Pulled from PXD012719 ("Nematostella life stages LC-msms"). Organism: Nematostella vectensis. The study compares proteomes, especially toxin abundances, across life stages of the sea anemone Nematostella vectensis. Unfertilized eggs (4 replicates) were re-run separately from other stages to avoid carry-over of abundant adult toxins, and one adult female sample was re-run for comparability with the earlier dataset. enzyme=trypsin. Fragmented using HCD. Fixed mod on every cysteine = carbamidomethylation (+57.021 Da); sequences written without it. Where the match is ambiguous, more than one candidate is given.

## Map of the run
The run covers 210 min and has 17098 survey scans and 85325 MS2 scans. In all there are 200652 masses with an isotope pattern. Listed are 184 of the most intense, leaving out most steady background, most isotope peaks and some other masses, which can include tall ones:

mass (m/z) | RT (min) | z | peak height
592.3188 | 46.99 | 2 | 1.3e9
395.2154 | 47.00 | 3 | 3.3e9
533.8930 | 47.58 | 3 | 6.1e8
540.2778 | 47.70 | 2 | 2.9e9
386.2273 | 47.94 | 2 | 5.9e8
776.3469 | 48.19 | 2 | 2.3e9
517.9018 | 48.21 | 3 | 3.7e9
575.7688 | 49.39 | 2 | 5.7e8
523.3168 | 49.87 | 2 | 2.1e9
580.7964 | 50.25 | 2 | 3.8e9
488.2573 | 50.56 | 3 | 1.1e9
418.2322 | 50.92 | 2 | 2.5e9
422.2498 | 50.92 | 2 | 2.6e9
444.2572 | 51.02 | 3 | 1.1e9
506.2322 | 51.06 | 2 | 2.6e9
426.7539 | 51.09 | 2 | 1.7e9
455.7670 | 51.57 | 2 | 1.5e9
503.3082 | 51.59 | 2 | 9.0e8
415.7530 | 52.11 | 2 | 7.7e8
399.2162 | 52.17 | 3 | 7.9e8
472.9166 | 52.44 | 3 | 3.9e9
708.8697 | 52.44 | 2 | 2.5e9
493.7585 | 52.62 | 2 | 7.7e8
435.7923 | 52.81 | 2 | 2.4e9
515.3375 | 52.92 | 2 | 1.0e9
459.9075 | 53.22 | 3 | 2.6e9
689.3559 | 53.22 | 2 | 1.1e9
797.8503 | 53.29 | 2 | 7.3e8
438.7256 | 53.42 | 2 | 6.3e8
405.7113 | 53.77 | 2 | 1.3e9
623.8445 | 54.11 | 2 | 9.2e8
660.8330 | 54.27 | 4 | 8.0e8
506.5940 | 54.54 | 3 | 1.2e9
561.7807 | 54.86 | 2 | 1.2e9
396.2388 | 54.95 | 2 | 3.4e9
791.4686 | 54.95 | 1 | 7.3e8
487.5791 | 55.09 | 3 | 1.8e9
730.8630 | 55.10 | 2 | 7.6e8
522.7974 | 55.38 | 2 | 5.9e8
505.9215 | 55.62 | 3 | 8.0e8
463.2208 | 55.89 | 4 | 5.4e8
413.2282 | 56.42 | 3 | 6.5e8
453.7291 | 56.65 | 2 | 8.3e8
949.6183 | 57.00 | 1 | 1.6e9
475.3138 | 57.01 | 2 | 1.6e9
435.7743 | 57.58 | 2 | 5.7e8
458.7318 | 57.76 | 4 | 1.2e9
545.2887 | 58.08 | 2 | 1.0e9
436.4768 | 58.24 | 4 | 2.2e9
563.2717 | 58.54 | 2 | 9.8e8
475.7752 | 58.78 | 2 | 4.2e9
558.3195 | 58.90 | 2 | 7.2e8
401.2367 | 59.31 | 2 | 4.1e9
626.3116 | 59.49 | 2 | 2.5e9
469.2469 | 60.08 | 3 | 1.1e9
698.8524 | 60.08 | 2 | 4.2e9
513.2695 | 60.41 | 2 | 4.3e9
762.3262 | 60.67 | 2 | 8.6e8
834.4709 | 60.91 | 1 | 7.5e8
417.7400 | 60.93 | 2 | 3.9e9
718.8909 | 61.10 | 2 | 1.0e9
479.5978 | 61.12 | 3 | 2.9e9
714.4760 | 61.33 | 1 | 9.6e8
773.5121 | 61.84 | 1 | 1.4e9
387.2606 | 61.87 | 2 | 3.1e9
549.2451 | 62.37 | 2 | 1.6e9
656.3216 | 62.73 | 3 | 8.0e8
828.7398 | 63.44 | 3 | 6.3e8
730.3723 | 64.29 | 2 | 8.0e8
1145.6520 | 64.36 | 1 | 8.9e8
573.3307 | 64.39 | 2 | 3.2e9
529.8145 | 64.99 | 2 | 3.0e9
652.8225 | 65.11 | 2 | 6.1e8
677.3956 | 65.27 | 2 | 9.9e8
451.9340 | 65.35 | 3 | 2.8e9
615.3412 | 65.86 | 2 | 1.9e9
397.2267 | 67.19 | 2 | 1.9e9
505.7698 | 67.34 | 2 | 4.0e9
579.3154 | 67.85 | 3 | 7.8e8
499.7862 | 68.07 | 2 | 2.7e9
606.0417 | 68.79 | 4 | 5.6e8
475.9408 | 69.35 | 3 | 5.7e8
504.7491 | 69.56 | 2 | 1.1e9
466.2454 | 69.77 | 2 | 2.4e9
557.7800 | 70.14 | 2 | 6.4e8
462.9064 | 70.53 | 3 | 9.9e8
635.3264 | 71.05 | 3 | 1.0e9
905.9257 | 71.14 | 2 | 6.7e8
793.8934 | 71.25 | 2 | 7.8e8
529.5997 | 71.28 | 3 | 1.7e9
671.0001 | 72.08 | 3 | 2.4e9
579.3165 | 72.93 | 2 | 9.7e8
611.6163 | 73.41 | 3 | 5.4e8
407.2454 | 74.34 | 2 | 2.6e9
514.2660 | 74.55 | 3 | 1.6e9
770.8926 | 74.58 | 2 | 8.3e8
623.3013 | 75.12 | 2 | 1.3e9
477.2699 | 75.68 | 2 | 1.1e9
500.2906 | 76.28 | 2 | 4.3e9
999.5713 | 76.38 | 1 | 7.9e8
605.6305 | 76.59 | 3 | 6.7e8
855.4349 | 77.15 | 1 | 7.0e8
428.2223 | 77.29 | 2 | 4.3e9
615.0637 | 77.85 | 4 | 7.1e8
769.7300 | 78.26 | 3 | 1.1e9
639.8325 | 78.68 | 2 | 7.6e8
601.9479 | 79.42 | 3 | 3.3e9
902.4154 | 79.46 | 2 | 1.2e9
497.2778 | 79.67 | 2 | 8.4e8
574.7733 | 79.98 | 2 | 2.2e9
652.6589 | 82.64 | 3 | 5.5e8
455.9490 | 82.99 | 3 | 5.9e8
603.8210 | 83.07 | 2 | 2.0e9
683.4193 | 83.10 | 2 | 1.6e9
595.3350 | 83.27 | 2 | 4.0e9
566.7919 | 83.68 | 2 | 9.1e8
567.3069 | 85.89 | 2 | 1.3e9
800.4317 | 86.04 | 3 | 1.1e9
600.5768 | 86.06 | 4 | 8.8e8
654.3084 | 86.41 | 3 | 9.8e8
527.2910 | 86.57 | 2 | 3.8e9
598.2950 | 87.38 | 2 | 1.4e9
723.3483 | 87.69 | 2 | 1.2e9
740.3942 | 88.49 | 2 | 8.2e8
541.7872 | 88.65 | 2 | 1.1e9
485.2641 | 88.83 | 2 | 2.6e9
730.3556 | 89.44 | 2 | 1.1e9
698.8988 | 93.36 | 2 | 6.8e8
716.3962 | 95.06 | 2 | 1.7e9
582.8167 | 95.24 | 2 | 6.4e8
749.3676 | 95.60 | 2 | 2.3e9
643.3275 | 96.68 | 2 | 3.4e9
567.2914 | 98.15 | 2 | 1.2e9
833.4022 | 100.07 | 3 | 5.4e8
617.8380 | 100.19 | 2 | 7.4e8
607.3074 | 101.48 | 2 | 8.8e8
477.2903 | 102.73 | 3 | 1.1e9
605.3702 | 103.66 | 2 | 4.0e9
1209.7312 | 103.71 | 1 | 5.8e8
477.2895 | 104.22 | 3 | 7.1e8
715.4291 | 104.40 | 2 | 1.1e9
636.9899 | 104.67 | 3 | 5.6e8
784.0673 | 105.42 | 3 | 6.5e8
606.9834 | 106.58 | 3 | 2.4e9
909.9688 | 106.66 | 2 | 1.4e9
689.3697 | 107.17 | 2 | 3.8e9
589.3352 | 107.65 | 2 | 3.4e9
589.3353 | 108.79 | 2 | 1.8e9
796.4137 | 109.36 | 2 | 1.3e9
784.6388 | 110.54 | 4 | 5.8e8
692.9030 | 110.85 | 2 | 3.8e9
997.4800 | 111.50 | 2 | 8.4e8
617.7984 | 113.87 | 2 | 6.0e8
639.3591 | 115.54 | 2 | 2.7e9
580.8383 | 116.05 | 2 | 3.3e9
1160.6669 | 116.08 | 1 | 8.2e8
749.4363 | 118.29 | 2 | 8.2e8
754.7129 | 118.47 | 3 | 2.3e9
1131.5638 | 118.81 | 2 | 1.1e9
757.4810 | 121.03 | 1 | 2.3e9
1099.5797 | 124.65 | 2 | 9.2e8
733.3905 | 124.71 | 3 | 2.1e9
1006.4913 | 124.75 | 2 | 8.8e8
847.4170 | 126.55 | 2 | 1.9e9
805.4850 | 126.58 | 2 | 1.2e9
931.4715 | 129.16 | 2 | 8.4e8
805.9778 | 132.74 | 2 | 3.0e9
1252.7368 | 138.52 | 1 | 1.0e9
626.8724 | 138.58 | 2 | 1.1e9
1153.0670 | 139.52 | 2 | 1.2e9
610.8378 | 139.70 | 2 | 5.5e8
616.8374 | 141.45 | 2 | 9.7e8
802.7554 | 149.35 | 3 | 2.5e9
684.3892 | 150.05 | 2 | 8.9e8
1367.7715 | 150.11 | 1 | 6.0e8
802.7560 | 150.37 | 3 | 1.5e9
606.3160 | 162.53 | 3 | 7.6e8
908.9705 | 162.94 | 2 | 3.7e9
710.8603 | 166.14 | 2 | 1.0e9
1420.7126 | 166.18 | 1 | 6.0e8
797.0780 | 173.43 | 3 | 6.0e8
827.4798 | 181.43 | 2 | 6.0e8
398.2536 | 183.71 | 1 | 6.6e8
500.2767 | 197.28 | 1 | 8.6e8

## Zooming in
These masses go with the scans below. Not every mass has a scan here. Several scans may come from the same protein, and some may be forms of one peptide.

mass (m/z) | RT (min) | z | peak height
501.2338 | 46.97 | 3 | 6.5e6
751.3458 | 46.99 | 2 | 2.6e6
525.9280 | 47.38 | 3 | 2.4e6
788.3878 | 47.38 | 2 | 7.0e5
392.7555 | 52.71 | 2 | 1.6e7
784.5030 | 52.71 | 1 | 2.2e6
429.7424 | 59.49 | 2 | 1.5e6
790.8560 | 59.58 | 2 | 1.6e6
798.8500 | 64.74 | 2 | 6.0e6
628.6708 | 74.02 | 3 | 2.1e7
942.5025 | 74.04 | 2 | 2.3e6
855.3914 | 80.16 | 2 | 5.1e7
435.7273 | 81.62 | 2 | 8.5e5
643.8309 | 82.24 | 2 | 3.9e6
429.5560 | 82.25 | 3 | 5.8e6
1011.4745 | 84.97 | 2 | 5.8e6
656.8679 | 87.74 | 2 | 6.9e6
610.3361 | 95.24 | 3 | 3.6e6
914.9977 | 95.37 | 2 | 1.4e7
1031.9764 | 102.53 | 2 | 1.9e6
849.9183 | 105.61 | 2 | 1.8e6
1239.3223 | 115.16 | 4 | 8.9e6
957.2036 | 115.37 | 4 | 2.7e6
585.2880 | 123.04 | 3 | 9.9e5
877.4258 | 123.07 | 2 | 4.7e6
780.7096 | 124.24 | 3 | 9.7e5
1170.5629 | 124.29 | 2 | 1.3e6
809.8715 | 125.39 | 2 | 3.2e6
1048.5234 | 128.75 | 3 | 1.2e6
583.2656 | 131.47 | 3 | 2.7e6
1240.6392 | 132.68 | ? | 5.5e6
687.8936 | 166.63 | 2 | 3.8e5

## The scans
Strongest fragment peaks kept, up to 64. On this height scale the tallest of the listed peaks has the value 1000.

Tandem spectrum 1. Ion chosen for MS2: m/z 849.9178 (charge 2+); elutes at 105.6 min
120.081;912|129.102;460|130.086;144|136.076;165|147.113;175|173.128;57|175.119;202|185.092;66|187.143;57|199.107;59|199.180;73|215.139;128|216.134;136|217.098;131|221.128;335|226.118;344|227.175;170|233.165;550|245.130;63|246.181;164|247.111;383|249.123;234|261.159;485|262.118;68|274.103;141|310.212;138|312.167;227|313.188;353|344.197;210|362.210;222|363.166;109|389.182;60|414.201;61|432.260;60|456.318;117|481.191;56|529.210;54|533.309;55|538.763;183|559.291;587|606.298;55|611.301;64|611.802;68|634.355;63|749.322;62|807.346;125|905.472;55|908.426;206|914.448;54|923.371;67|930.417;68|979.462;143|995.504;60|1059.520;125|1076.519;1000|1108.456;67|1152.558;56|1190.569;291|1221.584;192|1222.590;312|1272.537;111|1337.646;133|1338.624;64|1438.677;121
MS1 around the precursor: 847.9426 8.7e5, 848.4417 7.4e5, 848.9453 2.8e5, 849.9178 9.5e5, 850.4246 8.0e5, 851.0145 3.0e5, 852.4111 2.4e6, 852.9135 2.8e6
Candidate: FLTFNPANCTTWVK - 99%
Protein: Crooked neck-like protein 1 (NEMVEDRAFT_v1g162041, A7RRV5)
Interpreted peaks:
147.113,y_1
246.181,y_2
432.260,y_3
533.309,y_4
634.355,y_5
908.426,y_7
979.462,y_8
1076.519,y_9
538.763,y_9++
1190.569,y_10
1438.677,y_12
261.159,b_2
362.210,b_3
129.102,y_1-H2O
130.086,y_1-NH3
344.197,b_3-H2O
606.298,b_5-NH3
233.165,a_2
187.143,int LT-CO
215.139,int LT
221.128,int TF-CO
249.123,int TF
262.118,int FN
363.166,int TFN
389.182,int TTW
120.081,immonium F

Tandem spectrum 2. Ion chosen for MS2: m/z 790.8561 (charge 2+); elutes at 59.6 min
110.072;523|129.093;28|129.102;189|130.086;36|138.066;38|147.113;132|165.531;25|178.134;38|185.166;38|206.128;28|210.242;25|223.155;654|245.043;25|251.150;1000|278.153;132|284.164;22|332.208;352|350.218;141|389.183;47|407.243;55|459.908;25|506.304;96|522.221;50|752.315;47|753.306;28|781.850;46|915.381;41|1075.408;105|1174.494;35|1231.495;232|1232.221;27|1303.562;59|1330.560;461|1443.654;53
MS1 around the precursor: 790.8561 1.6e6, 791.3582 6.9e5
Candidate: HLVGVCYTEDEMK - 99%
Protein: Cytochrome c domain-containing protein (NEMVEDRAFT_v1g231343, A7T224)
Interpreted peaks:
147.113,y_1
278.153,y_2
522.221,y_4
752.315,y_6
915.381,y_7
1075.408,y_8
1174.494,y_9
1231.495,y_10
1330.560,y_11
1443.654,y_12
251.150,b_2
350.218,b_3
407.243,b_4
506.304,b_5
1303.562,b_11
129.102,y_1-H2O
130.086,y_1-NH3
389.183,y_3-H2O
332.208,b_3-H2O
223.155,a_2
781.850,precursor-H2O++
110.072,immonium H

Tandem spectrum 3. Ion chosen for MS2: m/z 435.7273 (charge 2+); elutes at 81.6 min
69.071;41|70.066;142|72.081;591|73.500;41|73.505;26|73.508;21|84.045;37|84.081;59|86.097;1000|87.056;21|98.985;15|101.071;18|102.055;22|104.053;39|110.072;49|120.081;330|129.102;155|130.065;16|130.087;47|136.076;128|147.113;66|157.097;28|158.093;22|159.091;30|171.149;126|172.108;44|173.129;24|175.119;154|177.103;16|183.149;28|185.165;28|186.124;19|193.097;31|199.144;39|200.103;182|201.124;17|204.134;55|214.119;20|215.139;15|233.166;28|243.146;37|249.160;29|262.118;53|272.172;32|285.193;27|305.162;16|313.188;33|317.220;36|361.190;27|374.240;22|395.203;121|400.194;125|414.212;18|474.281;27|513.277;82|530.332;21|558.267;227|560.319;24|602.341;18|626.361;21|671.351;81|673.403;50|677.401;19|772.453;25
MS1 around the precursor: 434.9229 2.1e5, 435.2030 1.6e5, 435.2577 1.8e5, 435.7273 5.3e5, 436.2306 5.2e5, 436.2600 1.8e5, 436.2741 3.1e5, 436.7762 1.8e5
Candidate: (carb)-GVIYGYR - 85%
Protein: Large ribosomal subunit protein uL6 (NEMVEDRAFT_v1g242566, A7S3C2)
Interpreted peaks:
175.119,y_1
395.203,y_3
558.267,y_4
671.351,y_5
200.103,b_2
313.188,b_3
158.093,y_1-NH3
172.108,a_2
285.193,a_3
72.081,immonium V
86.097,immonium L/I
136.076,immonium Y

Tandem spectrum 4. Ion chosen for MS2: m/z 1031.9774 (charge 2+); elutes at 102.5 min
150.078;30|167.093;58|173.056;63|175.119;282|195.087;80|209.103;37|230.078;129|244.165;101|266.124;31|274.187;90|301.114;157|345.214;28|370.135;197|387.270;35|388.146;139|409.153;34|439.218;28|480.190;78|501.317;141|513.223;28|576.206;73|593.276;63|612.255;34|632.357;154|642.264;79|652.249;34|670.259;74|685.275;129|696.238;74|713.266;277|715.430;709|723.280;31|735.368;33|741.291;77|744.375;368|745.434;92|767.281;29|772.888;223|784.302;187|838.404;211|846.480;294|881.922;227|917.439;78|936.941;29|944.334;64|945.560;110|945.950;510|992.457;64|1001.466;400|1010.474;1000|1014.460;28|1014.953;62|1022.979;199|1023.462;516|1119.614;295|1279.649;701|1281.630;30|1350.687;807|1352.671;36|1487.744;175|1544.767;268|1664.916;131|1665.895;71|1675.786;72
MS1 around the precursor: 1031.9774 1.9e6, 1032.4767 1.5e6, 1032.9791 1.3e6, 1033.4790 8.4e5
Candidate: (carb)-EGASMGHACSSVTLMNLVR - 90%
Protein: Uncharacterized protein (NEMVEDRAFT_v1g246312, A7SN52)
Interpreted peaks:
175.119,y_1
274.187,y_2
387.270,y_3
501.317,y_4
632.357,y_5
745.434,y_6
846.480,y_7
945.560,y_8
1119.614,y_10
1279.649,y_11
1350.687,y_12
1487.744,y_13
744.375,y_13++
1544.767,y_14
772.888,y_14++
1675.786,y_15
838.404,y_15++
881.922,y_16++
917.439,y_17++
945.950,y_18++
173.056,b_1
230.078,b_2
301.114,b_3
388.146,b_4
576.206,b_6
713.266,b_7
784.302,b_8
944.334,b_9
735.368,y_13-H2O++
936.941,y_18-H2O++
370.135,b_4-H2O
685.275,a_7
1022.979,precursor-H2O++
1023.462,precursor-NH3++
167.093,int GH-CO
195.087,int GH
209.103,int HA
266.124,int GHA

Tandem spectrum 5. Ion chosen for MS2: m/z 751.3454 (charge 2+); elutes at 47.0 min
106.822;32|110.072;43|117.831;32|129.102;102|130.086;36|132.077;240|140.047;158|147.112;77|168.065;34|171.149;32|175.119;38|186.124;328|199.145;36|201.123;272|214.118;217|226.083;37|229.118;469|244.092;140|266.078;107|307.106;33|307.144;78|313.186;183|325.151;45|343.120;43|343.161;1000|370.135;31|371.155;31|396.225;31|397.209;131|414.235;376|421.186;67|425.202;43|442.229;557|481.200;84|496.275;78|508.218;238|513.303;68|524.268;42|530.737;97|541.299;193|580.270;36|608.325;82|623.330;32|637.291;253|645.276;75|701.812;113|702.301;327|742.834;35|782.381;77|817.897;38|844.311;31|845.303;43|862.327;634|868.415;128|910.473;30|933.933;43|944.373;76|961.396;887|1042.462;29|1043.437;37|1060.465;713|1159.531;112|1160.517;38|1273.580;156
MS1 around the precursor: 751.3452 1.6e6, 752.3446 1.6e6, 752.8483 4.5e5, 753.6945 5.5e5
Candidate: VENVVVCGHSNCK - 99%
Protein: Carbonic anhydrase (NEMVEDRAFT_v1g186479, A7S717)
Interpreted peaks:
147.112,y_1
307.144,y_2
421.186,y_3
508.218,y_4
645.276,y_5
702.301,y_6
862.327,y_7
961.396,y_8
481.200,y_8++
1060.465,y_9
530.737,y_9++
1159.531,y_10
580.270,y_10++
1273.580,y_11
637.291,y_11++
701.812,y_12++
229.118,b_2
343.161,b_3
442.229,b_4
541.299,b_5
129.102,y_1-H2O
130.086,y_1-NH3
844.311,y_7-H2O
845.303,y_7-NH3
944.373,y_8-NH3
1042.462,y_9-H2O
1043.437,y_9-NH3
325.151,b_3-H2O
425.202,b_4-NH3
524.268,b_5-NH3
782.381,b_7-H2O
201.123,a_2
414.235,a_4
513.303,a_5
742.834,precursor-NH3++
171.149,int VV-CO
186.124,int NV-CO
199.145,int VV
214.118,int NV
226.083,int EN-H2O
244.092,int EN
313.186,int NVV
110.072,immonium H

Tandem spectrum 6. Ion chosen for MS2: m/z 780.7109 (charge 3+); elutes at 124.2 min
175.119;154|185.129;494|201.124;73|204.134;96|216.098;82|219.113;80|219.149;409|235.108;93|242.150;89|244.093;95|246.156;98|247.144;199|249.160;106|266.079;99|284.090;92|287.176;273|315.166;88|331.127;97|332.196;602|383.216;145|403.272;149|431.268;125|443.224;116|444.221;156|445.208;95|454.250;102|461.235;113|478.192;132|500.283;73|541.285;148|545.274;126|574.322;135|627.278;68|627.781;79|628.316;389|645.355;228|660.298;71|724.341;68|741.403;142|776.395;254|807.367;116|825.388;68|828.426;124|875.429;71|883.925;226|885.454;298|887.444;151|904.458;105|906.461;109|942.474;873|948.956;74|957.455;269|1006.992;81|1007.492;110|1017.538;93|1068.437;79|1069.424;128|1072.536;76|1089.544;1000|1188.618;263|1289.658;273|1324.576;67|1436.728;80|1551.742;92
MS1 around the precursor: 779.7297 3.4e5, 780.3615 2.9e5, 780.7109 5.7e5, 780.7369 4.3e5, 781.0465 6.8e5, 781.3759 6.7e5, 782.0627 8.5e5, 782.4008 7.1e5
Candidate: LYGDVGSCSELAALQMAIQEGK - 90%
Protein: Carbonic anhydrase (NEMVEDRAFT_v1g186479, A7S717)
Interpreted peaks:
204.134,y_2
461.235,y_4
574.322,y_5
645.355,y_6
776.395,y_7
904.458,y_8
1017.538,y_9
1068.437,b_10
315.166,y_3-H2O
443.224,y_4-H2O
444.221,y_8-NH3++
249.160,a_2

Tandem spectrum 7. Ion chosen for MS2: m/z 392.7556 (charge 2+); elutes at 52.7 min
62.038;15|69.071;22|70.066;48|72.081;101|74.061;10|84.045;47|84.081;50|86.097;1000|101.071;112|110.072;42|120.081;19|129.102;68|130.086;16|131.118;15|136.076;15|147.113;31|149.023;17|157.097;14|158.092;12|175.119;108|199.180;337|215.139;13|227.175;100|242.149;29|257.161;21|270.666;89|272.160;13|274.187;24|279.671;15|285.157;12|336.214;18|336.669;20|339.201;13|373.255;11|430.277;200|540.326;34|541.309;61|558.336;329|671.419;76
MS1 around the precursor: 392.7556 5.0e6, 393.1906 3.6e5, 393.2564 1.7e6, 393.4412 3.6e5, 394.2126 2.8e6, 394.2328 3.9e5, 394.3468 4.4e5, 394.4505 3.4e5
Candidate: ILQGVVR - 85%; alternatively LLQGVVR - 15%
Protein: Carbonic anhydrase (NEMVEDRAFT_v1g186479, A7S717)
Interpreted peaks, taking the likeliest candidate:
175.119,y_1
274.187,y_2
373.255,y_3
430.277,y_4
558.336,y_5
279.671,y_5++
671.419,y_6
336.214,y_6++
227.175,b_2
158.092,y_1-NH3
257.161,y_2-NH3
541.309,y_5-NH3
199.180,a_2
129.102,int GV-CO
157.097,int GV
242.149,int LQ
285.157,int QGV
72.081,immonium V
84.045,immonium Q-NH3
86.097,immonium L/I
101.071,immonium Q

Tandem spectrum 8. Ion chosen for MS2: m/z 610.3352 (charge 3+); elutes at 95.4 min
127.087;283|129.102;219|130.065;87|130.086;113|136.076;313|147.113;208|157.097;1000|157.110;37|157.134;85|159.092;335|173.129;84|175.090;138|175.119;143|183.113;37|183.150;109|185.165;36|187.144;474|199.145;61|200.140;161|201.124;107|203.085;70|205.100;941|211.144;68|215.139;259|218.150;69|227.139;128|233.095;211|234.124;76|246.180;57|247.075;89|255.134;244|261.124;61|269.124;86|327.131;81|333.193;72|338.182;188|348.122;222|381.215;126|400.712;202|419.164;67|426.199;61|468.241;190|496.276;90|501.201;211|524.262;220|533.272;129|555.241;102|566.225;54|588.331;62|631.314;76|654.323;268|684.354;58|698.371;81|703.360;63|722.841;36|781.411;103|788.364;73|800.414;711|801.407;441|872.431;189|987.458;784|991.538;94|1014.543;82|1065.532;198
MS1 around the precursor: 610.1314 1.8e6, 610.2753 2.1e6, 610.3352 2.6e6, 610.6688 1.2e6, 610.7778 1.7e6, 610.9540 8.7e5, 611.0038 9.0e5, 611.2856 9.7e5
Candidate: TILASETVTIPDNVEVK - 90%
Protein: Large ribosomal subunit protein uL6 (NEMVEDRAFT_v1g242566, A7S3C2)
Interpreted peaks:
147.113,y_1
246.180,y_2
588.331,y_5
703.360,y_6
800.414,y_7
400.712,y_7++
1014.543,y_9
215.139,b_2
129.102,y_1-H2O
130.086,y_1-NH3
698.371,b_7-H2O
187.144,a_2

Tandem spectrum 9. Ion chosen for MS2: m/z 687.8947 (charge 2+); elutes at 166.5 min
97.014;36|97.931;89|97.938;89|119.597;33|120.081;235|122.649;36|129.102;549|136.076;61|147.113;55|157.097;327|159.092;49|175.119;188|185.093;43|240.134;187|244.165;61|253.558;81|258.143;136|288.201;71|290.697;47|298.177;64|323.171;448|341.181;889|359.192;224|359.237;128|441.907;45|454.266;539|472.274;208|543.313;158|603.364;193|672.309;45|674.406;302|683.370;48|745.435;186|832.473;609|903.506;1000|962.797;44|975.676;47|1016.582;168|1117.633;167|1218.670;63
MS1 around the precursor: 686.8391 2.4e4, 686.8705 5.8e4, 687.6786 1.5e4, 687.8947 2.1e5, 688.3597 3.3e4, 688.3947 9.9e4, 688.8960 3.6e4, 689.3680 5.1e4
Candidate: (carb)-ITTLASAAMIALR - 90%
Protein: Uncharacterized protein (NEMVEDRAFT_v1g246312, A7SN52)
Interpreted peaks:
175.119,y_1
288.201,y_2
359.237,y_3
603.364,y_5
674.406,y_6
745.435,y_7
832.473,y_8
903.506,y_9
1016.582,y_10
1117.633,y_11
1218.670,y_12
157.097,b_1
258.143,b_2
359.192,b_3
472.274,b_4
543.313,b_5
240.134,b_2-H2O
341.181,b_3-H2O
454.266,b_4-H2O
683.370,b_7-H2O
129.102,a_1

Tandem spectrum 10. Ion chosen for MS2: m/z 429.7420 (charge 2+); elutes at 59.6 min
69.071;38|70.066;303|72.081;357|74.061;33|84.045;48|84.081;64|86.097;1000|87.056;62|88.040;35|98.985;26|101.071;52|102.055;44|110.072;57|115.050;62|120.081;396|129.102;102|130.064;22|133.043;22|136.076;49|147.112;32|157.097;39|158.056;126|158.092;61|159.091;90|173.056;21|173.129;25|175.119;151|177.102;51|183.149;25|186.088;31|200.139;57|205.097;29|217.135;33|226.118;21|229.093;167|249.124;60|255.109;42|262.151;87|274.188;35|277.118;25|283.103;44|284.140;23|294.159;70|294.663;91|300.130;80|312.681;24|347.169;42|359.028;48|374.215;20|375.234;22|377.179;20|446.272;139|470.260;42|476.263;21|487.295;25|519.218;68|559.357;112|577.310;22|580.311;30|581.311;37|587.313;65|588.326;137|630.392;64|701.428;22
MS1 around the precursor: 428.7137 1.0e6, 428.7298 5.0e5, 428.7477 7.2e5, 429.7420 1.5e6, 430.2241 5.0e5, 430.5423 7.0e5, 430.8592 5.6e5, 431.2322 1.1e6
Candidate: (carb)-NAAIAVTR - 90%
Protein: Uncharacterized protein (NEMVEDRAFT_v1g246312, A7SN52)
Interpreted peaks:
175.119,y_1
375.234,y_3
446.272,y_4
559.357,y_5
630.392,y_6
701.428,y_7
158.056,b_1
229.093,b_2
300.130,b_3
158.092,y_1-NH3
283.103,b_3-NH3
72.081,immonium V
74.061,immonium T
86.097,immonium L/I
87.056,immonium N

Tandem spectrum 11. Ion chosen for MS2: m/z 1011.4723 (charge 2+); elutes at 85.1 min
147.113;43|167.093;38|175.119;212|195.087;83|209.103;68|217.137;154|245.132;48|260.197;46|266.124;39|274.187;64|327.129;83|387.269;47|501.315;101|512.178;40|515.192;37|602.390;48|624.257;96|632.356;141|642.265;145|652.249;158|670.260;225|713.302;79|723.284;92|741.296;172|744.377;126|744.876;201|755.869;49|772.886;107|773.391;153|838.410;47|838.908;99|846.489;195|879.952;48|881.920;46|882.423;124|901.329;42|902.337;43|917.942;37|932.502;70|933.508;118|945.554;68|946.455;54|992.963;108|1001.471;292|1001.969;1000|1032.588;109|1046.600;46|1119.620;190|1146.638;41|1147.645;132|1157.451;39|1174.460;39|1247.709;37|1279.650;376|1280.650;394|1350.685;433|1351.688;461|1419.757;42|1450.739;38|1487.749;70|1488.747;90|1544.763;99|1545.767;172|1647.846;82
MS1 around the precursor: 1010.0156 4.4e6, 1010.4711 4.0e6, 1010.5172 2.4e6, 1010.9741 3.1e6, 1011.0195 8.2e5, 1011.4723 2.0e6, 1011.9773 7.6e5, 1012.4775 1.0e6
Candidate: EGASMGHACSSVTLMNLVR picked at isotope +2 - 99%
Protein: Uncharacterized protein (NEMVEDRAFT_v1g246312, A7SN52)
Interpreted peaks:
175.119,y_1
274.187,y_2
387.269,y_3
501.315,y_4
632.356,y_5
846.489,y_7
945.554,y_8
1032.588,y_9
1119.620,y_10
1279.650,y_11
1350.685,y_12
1487.749,y_13
744.377,y_13++
1544.763,y_14
772.886,y_14++
838.410,y_15++
881.920,y_16++
670.260,b_7
741.296,b_8
901.329,b_9
1174.460,b_12
327.129,b_4-H2O
515.192,b_6-H2O
652.249,b_7-H2O
723.284,b_8-H2O
642.265,a_7
713.302,a_8
1001.471,precursor-H2O++
1001.969,precursor-NH3++
167.093,int GH-CO
195.087,int GH
209.103,int HA
217.137,int LM-CO
245.132,int LM
266.124,int GHA
744.876,y_13++ iso1
773.391,y_14++ iso1
838.908,y_15++ iso1
882.423,y_16++ iso1
902.337,b_9 iso1
1280.650,y_11 iso1
1351.688,y_12 iso1
1488.747,y_13 iso1
1545.767,y_14 iso1

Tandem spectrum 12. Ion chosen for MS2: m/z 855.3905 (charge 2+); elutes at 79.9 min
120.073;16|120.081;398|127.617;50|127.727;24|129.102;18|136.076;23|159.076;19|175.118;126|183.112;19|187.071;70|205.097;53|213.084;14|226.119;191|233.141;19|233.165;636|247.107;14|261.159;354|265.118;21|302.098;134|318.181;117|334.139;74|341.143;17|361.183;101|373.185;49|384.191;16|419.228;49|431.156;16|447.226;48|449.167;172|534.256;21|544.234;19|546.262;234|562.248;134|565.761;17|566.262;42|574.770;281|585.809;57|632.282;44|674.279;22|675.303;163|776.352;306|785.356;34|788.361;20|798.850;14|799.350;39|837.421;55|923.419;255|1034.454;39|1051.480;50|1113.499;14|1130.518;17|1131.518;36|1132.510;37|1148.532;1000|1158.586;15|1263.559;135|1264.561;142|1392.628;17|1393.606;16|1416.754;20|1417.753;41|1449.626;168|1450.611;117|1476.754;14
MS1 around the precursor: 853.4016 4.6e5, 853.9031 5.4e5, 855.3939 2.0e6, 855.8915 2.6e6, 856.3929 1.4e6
Candidate: LFGEDPQFTEGQGER - 99%
Protein: Uncharacterized protein (NEMVEDRAFT_v1g246312, A7SN52)
Interpreted peaks:
175.118,y_1
361.183,y_3
546.262,y_5
675.303,y_6
776.352,y_7
923.419,y_8
1051.480,y_9
1148.532,y_10
574.770,y_10++
1263.559,y_11
632.282,y_11++
1449.626,y_13
798.850,y_14++
261.159,b_2
318.181,b_3
447.226,b_4
562.248,b_5
1034.454,y_9-NH3
1130.518,y_10-H2O
565.761,y_10-H2O++
566.262,y_10-NH3++
544.234,b_5-H2O
233.165,a_2
419.228,a_4
534.256,a_5
159.076,int GE-CO
187.071,int GE
205.097,int FG
226.119,int PQ
302.098,int GED
334.139,int FGE
341.143,int DPQ
373.185,int PQF
449.167,int FGED
120.081,immonium F
1264.561,y_11 iso1

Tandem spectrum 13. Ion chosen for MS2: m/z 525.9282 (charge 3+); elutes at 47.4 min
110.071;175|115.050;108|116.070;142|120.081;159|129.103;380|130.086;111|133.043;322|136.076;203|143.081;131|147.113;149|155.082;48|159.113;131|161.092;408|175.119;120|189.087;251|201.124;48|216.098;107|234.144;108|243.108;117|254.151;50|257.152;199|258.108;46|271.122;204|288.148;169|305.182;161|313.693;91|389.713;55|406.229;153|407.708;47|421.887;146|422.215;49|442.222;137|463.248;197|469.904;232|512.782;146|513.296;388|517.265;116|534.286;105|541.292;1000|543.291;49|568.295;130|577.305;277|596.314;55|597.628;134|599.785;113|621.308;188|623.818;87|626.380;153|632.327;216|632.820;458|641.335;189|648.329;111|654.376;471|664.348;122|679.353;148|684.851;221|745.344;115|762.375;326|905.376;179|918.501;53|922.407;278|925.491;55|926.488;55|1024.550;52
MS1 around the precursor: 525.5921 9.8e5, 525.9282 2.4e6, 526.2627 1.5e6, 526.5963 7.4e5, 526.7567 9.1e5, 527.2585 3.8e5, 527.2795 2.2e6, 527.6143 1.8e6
Candidate: MRPGVICNNQTGTK - 99%
Protein: Large ribosomal subunit protein uL6 (NEMVEDRAFT_v1g242566, A7S3C2)
Interpreted peaks:
147.113,y_1
305.182,y_3
406.229,y_4
534.286,y_5
648.329,y_6
762.375,y_7
922.407,y_8
288.148,b_2
442.222,b_4
541.292,b_5
654.376,b_6
407.708,b_7++
129.103,y_1-H2O
130.086,y_1-NH3
116.070,y_2-NH3++
517.265,y_5-NH3
745.344,y_7-NH3
905.376,y_8-NH3
271.122,b_2-NH3
513.296,a_5
626.380,a_6
254.151,int PGV
133.043,immonium C(cam)

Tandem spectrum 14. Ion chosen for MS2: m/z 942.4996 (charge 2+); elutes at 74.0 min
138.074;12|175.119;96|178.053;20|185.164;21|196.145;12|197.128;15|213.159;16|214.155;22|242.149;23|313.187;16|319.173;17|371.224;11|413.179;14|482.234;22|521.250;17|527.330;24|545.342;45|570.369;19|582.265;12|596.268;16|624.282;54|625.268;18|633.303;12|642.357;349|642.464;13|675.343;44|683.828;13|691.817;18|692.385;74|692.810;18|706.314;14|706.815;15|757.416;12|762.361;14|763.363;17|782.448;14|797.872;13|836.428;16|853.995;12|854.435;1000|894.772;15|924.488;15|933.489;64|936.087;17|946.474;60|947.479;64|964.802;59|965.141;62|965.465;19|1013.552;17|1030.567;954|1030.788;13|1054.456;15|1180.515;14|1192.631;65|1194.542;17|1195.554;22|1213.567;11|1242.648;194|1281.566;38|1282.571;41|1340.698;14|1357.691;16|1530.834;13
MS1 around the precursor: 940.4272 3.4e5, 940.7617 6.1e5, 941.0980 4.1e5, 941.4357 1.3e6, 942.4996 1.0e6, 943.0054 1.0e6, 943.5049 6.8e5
Candidate: IVTGRDPDPLQPIYGSR - 99%
Protein: Uncharacterized protein (NEMVEDRAFT_v1g246312, A7SN52)
Interpreted peaks:
175.119,y_1
319.173,y_3
482.234,y_4
1030.567,y_9
1242.648,y_11
836.428,y_15++
213.159,b_2
371.224,b_4
527.330,b_5
642.357,b_6
854.435,b_8
1192.631,b_11
675.343,y_6-NH3
1013.552,y_9-NH3
185.164,a_2
933.489,precursor-H2O++
214.155,int LQ-CO
242.149,int LQ

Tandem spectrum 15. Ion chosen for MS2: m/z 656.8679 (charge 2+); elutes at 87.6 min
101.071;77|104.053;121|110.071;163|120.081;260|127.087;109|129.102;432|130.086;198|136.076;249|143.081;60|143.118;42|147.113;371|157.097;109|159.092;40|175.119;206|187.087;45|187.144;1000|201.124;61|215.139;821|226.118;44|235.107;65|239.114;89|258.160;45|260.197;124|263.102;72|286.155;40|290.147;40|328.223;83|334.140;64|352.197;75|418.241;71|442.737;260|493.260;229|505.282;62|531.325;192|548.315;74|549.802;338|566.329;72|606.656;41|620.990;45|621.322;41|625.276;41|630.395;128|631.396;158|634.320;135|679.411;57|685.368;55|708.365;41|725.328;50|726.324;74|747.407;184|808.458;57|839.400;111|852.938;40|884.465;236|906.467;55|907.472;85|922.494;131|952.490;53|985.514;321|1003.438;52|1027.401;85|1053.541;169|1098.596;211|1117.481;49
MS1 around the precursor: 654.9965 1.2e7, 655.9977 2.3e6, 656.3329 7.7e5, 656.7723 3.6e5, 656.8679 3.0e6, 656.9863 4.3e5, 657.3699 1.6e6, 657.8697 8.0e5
Candidate: TIITHIENMIK - 99%
Protein: Large ribosomal subunit protein uL6 (NEMVEDRAFT_v1g242566, A7S3C2)
Interpreted peaks:
147.113,y_1
260.197,y_2
505.282,y_4
634.320,y_5
747.407,y_6
884.465,y_7
442.737,y_7++
985.514,y_8
493.260,y_8++
1098.596,y_9
549.802,y_9++
215.139,b_2
328.223,b_3
566.329,b_5
679.411,b_6
808.458,b_7
922.494,b_8
1053.541,b_9
129.102,y_1-H2O
130.086,y_1-NH3
548.315,b_5-H2O
187.144,a_2
239.114,int TH
352.197,int ITH
104.053,immonium M
110.071,immonium H

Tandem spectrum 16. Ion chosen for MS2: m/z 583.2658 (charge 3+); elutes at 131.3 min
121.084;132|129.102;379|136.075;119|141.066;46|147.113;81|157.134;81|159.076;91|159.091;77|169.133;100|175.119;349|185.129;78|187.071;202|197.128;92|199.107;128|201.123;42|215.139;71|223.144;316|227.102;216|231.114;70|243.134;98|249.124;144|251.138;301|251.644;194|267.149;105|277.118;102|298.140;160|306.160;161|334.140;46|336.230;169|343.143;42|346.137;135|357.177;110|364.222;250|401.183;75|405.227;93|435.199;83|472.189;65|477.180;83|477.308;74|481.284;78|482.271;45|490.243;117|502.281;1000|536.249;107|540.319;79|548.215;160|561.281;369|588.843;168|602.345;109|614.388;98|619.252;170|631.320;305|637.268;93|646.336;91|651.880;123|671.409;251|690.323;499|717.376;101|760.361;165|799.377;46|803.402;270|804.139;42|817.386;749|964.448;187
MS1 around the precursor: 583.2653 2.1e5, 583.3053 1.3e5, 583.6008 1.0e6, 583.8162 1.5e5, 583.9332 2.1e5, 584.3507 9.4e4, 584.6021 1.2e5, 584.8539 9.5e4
Candidate: EFSMAAFFGEEPVMR - 99%
Protein: Uncharacterized protein (NEMVEDRAFT_v1g246312, A7SN52)
Interpreted peaks:
175.119,y_1
306.160,y_2
405.227,y_3
502.281,y_4
251.644,y_4++
631.320,y_5
760.361,y_6
817.386,y_7
964.448,y_8
277.118,b_2
637.268,b_6
243.134,y_4-NH3++
799.377,y_7-H2O
346.137,b_3-H2O
477.180,b_4-H2O
548.215,b_5-H2O
619.252,b_6-H2O
249.124,a_2
159.076,int GE-CO
169.133,int PV-CO
187.071,int GE
197.128,int PV
199.107,int EP-CO
227.102,int EP
231.114,int VM
334.140,int FGE

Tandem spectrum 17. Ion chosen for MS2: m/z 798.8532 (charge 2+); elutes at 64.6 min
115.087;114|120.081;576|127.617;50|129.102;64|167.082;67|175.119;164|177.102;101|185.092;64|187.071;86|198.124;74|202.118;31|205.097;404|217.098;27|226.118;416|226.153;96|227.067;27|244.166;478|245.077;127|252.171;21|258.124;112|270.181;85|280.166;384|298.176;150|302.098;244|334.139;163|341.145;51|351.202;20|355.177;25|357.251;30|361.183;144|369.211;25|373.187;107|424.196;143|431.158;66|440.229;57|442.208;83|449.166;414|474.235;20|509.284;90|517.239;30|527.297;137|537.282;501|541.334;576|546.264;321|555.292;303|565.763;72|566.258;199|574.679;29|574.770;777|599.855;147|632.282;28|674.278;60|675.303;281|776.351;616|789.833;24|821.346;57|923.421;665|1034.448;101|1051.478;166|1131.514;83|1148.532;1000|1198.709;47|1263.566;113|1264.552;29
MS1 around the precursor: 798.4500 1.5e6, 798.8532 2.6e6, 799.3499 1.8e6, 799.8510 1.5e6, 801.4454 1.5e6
Relative to scan 12, this peptide measures about 113.07 Da lighter. The peaks in common include that scan's y_6, y_7, y_8, y_9, y_10, y_10++, y_11 and y_11++. Moved by the same mass: that scan's b_5 to 449.166 (b_4 here).
Candidate: FGEDPQFTEGQGER - 99%
Protein: Uncharacterized protein (NEMVEDRAFT_v1g246312, A7SN52)
Interpreted peaks:
175.119,y_1
361.183,y_3
546.264,y_5
675.303,y_6
776.351,y_7
923.421,y_8
1051.478,y_9
1148.532,y_10
574.770,y_10++
1263.566,y_11
632.282,y_11++
205.097,b_2
334.139,b_3
449.166,b_4
674.278,b_6
821.346,b_7
1034.448,y_9-NH3
517.239,y_9-H2O++
1131.514,y_10-NH3
565.763,y_10-H2O++
566.258,y_10-NH3++
431.158,b_4-H2O
177.102,a_2
187.071,int GE
198.124,int PQ-CO
226.118,int PQ
227.067,int ED-H2O
245.077,int ED
302.098,int GED
341.145,int DPQ
373.187,int PQF
474.235,int PQFT
120.081,immonium F

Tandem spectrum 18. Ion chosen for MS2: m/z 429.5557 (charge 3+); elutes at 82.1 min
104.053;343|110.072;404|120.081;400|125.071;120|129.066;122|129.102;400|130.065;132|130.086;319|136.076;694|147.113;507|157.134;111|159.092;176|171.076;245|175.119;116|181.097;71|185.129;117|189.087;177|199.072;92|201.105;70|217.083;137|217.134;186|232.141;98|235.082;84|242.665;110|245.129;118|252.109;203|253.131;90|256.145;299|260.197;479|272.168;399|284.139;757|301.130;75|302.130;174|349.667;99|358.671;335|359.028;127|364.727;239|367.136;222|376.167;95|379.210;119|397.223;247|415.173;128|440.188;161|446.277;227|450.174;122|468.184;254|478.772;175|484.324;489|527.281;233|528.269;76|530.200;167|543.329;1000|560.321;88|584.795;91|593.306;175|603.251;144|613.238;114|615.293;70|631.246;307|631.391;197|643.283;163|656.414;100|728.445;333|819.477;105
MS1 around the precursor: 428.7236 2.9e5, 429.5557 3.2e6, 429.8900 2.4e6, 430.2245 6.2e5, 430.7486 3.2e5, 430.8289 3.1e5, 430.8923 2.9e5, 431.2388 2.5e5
Candidate: TDNHYIPWLK - 99%
Protein: Carbonic anhydrase (NEMVEDRAFT_v1g186479, A7S717)
Interpreted peaks:
147.113,y_1
260.197,y_2
446.277,y_3
543.329,y_4
272.168,y_4++
656.414,y_5
819.477,y_6
478.772,y_7++
593.306,y_9++
217.083,b_2
468.184,b_4
631.246,b_5
129.102,y_1-H2O
130.086,y_1-NH3
527.281,y_8-NH3++
584.795,y_9-NH3++
199.072,b_2-H2O
450.174,b_4-H2O
613.238,b_5-H2O
189.087,a_2
440.188,a_4
603.251,a_5
252.109,int NH
256.145,int PW-CO
284.139,int PW
301.130,int HY
367.136,int DNH
397.223,int IPW
415.173,int NHY
530.200,int DNHY
110.072,immonium H
136.076,immonium Y
159.092,immonium W
Likely interfering peptide: MPFPVIR (2+), giving y_1 175.119, b_3 376.167, y_4 484.324, y_5 631.391, y_6 728.445

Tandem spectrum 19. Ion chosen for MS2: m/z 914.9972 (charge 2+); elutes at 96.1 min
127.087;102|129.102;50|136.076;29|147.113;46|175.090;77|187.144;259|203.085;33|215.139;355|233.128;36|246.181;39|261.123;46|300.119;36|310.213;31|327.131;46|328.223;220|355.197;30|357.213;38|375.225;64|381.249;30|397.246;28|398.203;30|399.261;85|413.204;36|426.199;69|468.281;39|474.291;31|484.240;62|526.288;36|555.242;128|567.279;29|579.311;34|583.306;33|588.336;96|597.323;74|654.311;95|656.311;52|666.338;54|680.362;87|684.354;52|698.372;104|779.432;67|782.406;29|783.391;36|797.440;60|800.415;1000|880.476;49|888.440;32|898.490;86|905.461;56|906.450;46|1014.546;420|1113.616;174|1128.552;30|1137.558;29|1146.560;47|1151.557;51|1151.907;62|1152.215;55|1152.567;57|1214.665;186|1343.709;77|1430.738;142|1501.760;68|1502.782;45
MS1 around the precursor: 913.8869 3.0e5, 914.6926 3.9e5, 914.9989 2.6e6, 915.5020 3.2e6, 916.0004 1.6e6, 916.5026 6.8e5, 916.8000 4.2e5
The same neutral mass as scan 8, at another charge. Recurring here: that scan's b_2, y_1, y_2, y_5, y_7 and y_9.
Candidate: TILASETVTIPDNVEVK - 99%
Protein: Large ribosomal subunit protein uL6 (NEMVEDRAFT_v1g242566, A7S3C2)
Interpreted peaks:
147.113,y_1
246.181,y_2
375.225,y_3
474.291,y_4
588.336,y_5
800.415,y_7
1014.546,y_9
1113.616,y_10
1214.665,y_11
1343.709,y_12
1430.738,y_13
215.139,b_2
328.223,b_3
399.261,b_4
129.102,y_1-H2O
357.213,y_3-H2O
782.406,y_7-H2O
783.391,y_7-NH3
310.213,b_3-H2O
381.249,b_4-H2O
468.281,b_5-H2O
597.323,b_6-H2O
698.372,b_7-H2O
797.440,b_8-H2O
898.490,b_9-H2O
187.144,a_2
327.131,int PDN
426.199,int PDNV
555.242,int PDNVE
654.311,int PDNVEV

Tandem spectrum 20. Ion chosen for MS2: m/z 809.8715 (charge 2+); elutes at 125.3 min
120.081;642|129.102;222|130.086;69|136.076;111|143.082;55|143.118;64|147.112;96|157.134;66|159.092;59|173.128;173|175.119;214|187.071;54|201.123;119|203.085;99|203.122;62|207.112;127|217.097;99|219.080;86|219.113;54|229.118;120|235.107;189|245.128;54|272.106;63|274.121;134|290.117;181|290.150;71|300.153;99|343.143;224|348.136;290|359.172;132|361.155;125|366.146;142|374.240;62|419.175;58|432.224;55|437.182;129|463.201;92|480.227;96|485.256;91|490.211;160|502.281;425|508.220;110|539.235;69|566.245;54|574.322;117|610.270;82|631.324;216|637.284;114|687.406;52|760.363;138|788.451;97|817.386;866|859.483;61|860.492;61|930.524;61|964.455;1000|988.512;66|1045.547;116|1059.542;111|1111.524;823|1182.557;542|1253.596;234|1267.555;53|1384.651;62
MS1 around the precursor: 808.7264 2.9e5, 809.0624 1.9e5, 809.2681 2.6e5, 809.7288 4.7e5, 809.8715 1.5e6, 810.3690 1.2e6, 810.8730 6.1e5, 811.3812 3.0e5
Relative to scan 16, this peptide measures about 129.05 Da lighter. Recurring here: that scan's y_1, y_4, y_5, y_6, y_7 and y_8. Shifted by that mass: scan 16's b_6 to 508.220 (b_5 here).
Candidate: FSMAAFFGEEPVMR - 99%
Protein: Uncharacterized protein (NEMVEDRAFT_v1g246312, A7SN52)
Interpreted peaks:
175.119,y_1
502.281,y_4
631.324,y_5
760.363,y_6
817.386,y_7
964.455,y_8
1111.524,y_9
1182.557,y_10
1253.596,y_11
1384.651,y_12
235.107,b_2
366.146,b_3
437.182,b_4
508.220,b_5
485.256,y_4-NH3
217.097,b_2-H2O
348.136,b_3-H2O
419.175,b_4-H2O
490.211,b_5-H2O
637.284,b_6-H2O
207.112,a_2
480.227,a_5
143.082,int AA
187.071,int GE
203.085,int MA
219.080,int SM
219.113,int AF
272.106,int SMA-H2O
274.121,int MAA
290.117,int SMA
290.150,int AAF
361.155,int SMAA
120.081,immonium F

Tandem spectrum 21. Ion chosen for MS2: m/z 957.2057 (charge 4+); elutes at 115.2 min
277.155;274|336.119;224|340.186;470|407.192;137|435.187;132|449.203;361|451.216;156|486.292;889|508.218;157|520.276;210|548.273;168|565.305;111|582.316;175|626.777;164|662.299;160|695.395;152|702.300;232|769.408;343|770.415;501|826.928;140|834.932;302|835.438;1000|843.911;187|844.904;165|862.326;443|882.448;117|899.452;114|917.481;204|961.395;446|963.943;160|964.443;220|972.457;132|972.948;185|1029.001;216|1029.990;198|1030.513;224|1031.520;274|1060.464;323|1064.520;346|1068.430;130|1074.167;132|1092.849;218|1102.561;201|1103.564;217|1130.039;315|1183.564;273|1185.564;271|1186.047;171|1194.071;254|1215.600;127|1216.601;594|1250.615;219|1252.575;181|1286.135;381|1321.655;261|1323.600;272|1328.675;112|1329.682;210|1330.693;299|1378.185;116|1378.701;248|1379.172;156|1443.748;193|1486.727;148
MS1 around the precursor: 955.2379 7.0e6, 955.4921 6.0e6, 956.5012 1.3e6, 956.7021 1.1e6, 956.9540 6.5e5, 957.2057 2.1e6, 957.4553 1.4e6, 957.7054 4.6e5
Candidate: LYGDVGSCSELAALQMAIQEGKVENVVVCGHSNCK picked at isotope +3 - 99%
Protein: Carbonic anhydrase (NEMVEDRAFT_v1g186479, A7S717)
Interpreted peaks:
508.218,y_4
702.300,y_6
862.326,y_7
961.395,y_8
1060.464,y_9
843.911,y_15++
972.457,y_17++
1029.001,y_18++
1064.520,y_19++
1130.039,y_20++
1194.071,y_21++
1250.615,y_22++
1286.135,y_23++
1321.655,y_24++
1378.185,y_25++
277.155,b_2
449.203,b_4
548.273,b_5
1068.430,b_10
1323.600,b_13
963.943,y_17-NH3++
1185.564,y_21-NH3++
520.276,a_5
336.119,int YGD
435.187,int YGDV
964.443,y_17-NH3++ iso1

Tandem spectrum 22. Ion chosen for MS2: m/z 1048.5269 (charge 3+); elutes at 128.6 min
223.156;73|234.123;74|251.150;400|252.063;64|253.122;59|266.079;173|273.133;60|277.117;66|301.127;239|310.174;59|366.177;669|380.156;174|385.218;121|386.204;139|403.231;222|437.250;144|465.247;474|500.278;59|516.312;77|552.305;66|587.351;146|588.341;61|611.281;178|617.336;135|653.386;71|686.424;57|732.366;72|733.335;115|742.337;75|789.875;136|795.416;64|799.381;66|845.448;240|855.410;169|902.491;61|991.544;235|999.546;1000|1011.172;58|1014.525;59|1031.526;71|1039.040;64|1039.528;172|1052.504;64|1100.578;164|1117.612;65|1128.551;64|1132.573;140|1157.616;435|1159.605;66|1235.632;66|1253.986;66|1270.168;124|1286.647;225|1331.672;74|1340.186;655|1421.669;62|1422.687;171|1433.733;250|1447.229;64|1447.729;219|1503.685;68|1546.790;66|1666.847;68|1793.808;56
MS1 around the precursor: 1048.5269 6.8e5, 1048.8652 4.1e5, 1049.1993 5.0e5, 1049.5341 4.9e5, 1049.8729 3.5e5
Candidate: FKGYDPACLCVATLLFEGTPSEVAIQQK picked at isotope +1 - 99%
Protein: Alkylglycerone-phosphate synthase (NEMVEDRAFT_v1g240794, A7RUJ7)
Interpreted peaks:
403.231,y_3
516.312,y_4
587.351,y_5
686.424,y_6
902.491,y_8
999.546,y_9
500.278,y_9++
1100.578,y_10
1157.616,y_11
1286.647,y_12
1433.733,y_13
1546.790,y_14
611.281,b_5
1052.504,b_9
742.337,b_13++
855.410,b_15++
385.218,y_3-H2O
386.204,y_3-NH3
733.335,b_13-H2O++
789.875,b_14-H2O++

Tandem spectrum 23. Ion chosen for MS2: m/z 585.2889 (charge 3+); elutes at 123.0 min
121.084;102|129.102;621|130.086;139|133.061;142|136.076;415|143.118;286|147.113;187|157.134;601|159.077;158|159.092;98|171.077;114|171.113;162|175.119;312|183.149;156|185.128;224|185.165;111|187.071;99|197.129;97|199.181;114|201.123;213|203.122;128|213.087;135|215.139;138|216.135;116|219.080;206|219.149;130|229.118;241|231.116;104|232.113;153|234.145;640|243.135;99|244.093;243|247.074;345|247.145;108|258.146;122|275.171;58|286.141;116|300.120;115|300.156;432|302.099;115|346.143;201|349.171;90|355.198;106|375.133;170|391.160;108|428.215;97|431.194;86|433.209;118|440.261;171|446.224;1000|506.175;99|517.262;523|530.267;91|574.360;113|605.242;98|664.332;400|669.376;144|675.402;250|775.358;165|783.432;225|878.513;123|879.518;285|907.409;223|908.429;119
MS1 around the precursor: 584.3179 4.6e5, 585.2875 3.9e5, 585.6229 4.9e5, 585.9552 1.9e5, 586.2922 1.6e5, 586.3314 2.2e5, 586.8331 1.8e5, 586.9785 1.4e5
Candidate: ALDMVFGIDQFAPDSK - 99%
Protein: Uncharacterized protein (NEMVEDRAFT_v1g246312, A7SN52)
Interpreted peaks:
147.113,y_1
234.145,y_2
349.171,y_3
446.224,y_4
517.262,y_5
664.332,y_6
907.409,y_8
185.128,b_2
300.156,b_3
431.194,b_4
530.267,b_5
129.102,y_1-H2O
130.086,y_1-NH3
216.135,y_2-H2O
428.215,y_4-H2O
775.358,y_7-NH3
157.134,a_2
286.141,int GID
300.120,int PDS
346.143,int DMV
391.160,int DQF
433.209,int FGID

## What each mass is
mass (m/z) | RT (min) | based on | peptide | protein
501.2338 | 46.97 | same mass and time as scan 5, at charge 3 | VENVVVCGHSNCK | Carbonic anhydrase (A7S717)
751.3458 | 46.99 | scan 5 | VENVVVCGHSNCK | Carbonic anhydrase (A7S717)
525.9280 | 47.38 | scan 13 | MRPGVICNNQTGTK | Large ribosomal subunit protein uL6 (A7S3C2)
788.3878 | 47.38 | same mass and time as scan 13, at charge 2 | MRPGVICNNQTGTK | Large ribosomal subunit protein uL6 (A7S3C2)
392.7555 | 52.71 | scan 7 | ILQGVVR | Carbonic anhydrase (A7S717)
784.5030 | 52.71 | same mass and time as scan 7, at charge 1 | ILQGVVR | Carbonic anhydrase (A7S717)
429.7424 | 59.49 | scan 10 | (carb)-NAAIAVTR | Uncharacterized protein (A7SN52)
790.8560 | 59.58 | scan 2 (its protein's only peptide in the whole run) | HLVGVCYTEDEMK | Cytochrome c domain-containing protein (A7T224) (rests on one peptide)
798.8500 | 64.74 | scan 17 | FGEDPQFTEGQGER | Uncharacterized protein (A7SN52)
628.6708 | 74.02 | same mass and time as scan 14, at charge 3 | IVTGRDPDPLQPIYGSR | Uncharacterized protein (A7SN52)
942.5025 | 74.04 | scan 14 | IVTGRDPDPLQPIYGSR | Uncharacterized protein (A7SN52)
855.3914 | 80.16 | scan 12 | LFGEDPQFTEGQGER | Uncharacterized protein (A7SN52)
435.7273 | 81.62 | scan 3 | (carb)-GVIYGYR | Large ribosomal subunit protein uL6 (A7S3C2)
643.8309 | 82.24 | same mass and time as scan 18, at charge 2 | TDNHYIPWLK | Carbonic anhydrase (A7S717)
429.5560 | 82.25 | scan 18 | TDNHYIPWLK | Carbonic anhydrase (A7S717)
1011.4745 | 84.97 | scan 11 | EGASMGHACSSVTLMNLVR picked at isotope +2 | Uncharacterized protein (A7SN52)
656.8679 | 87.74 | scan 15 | TIITHIENMIK | Large ribosomal subunit protein uL6 (A7S3C2)
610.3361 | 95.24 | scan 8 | TILASETVTIPDNVEVK | Large ribosomal subunit protein uL6 (A7S3C2)
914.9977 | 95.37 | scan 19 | TILASETVTIPDNVEVK | Large ribosomal subunit protein uL6 (A7S3C2)
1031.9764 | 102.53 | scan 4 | (carb)-EGASMGHACSSVTLMNLVR | Uncharacterized protein (A7SN52)
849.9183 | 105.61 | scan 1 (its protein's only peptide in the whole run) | FLTFNPANCTTWVK | Crooked neck-like protein 1 (A7RRV5) (rests on one peptide)
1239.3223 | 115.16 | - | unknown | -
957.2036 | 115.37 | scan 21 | LYGDVGSCSELAALQMAIQEGKVENVVVCGHSNCK picked at isotope +3 | Carbonic anhydrase (A7S717)
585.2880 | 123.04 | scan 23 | ALDMVFGIDQFAPDSK | Uncharacterized protein (A7SN52)
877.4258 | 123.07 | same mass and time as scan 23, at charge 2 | ALDMVFGIDQFAPDSK | Uncharacterized protein (A7SN52)
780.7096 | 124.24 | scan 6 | LYGDVGSCSELAALQMAIQEGK | Carbonic anhydrase (A7S717)
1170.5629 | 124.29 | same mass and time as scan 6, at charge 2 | LYGDVGSCSELAALQMAIQEGK | Carbonic anhydrase (A7S717)
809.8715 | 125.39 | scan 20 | FSMAAFFGEEPVMR | Uncharacterized protein (A7SN52)
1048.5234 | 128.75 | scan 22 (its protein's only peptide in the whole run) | FKGYDPACLCVATLLFEGTPSEVAIQQK picked at isotope +1 | Alkylglycerone-phosphate synthase (A7RUJ7) (rests on one peptide)
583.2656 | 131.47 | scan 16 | EFSMAAFFGEEPVMR | Uncharacterized protein (A7SN52)
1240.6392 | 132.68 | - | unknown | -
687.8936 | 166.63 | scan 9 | (carb)-ITTLASAAMIALR | Uncharacterized protein (A7SN52)

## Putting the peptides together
- Scans 3, 8, 13, 15 and 19: 4 peptides of Large ribosomal subunit protein uL6 (NEMVEDRAFT_v1g242566, A7S3C2). These scans cover residues 3-19, 70-87 and 126-139 of its 189 residues.
- Scans 4, 9, 10, 11, 12, 14, 16, 17, 20 and 23: 9 peptides of Uncharacterized protein (NEMVEDRAFT_v1g246312, A7SN52). These scans cover residues 281-299, 316-384 and 388-402 of its 599 residues.
- Scans 5, 6, 7, 18 and 21: 5 peptides of Carbonic anhydrase (NEMVEDRAFT_v1g186479, A7S717). These scans cover residues 4-10, 72-106 and 118-127 of its 244 residues.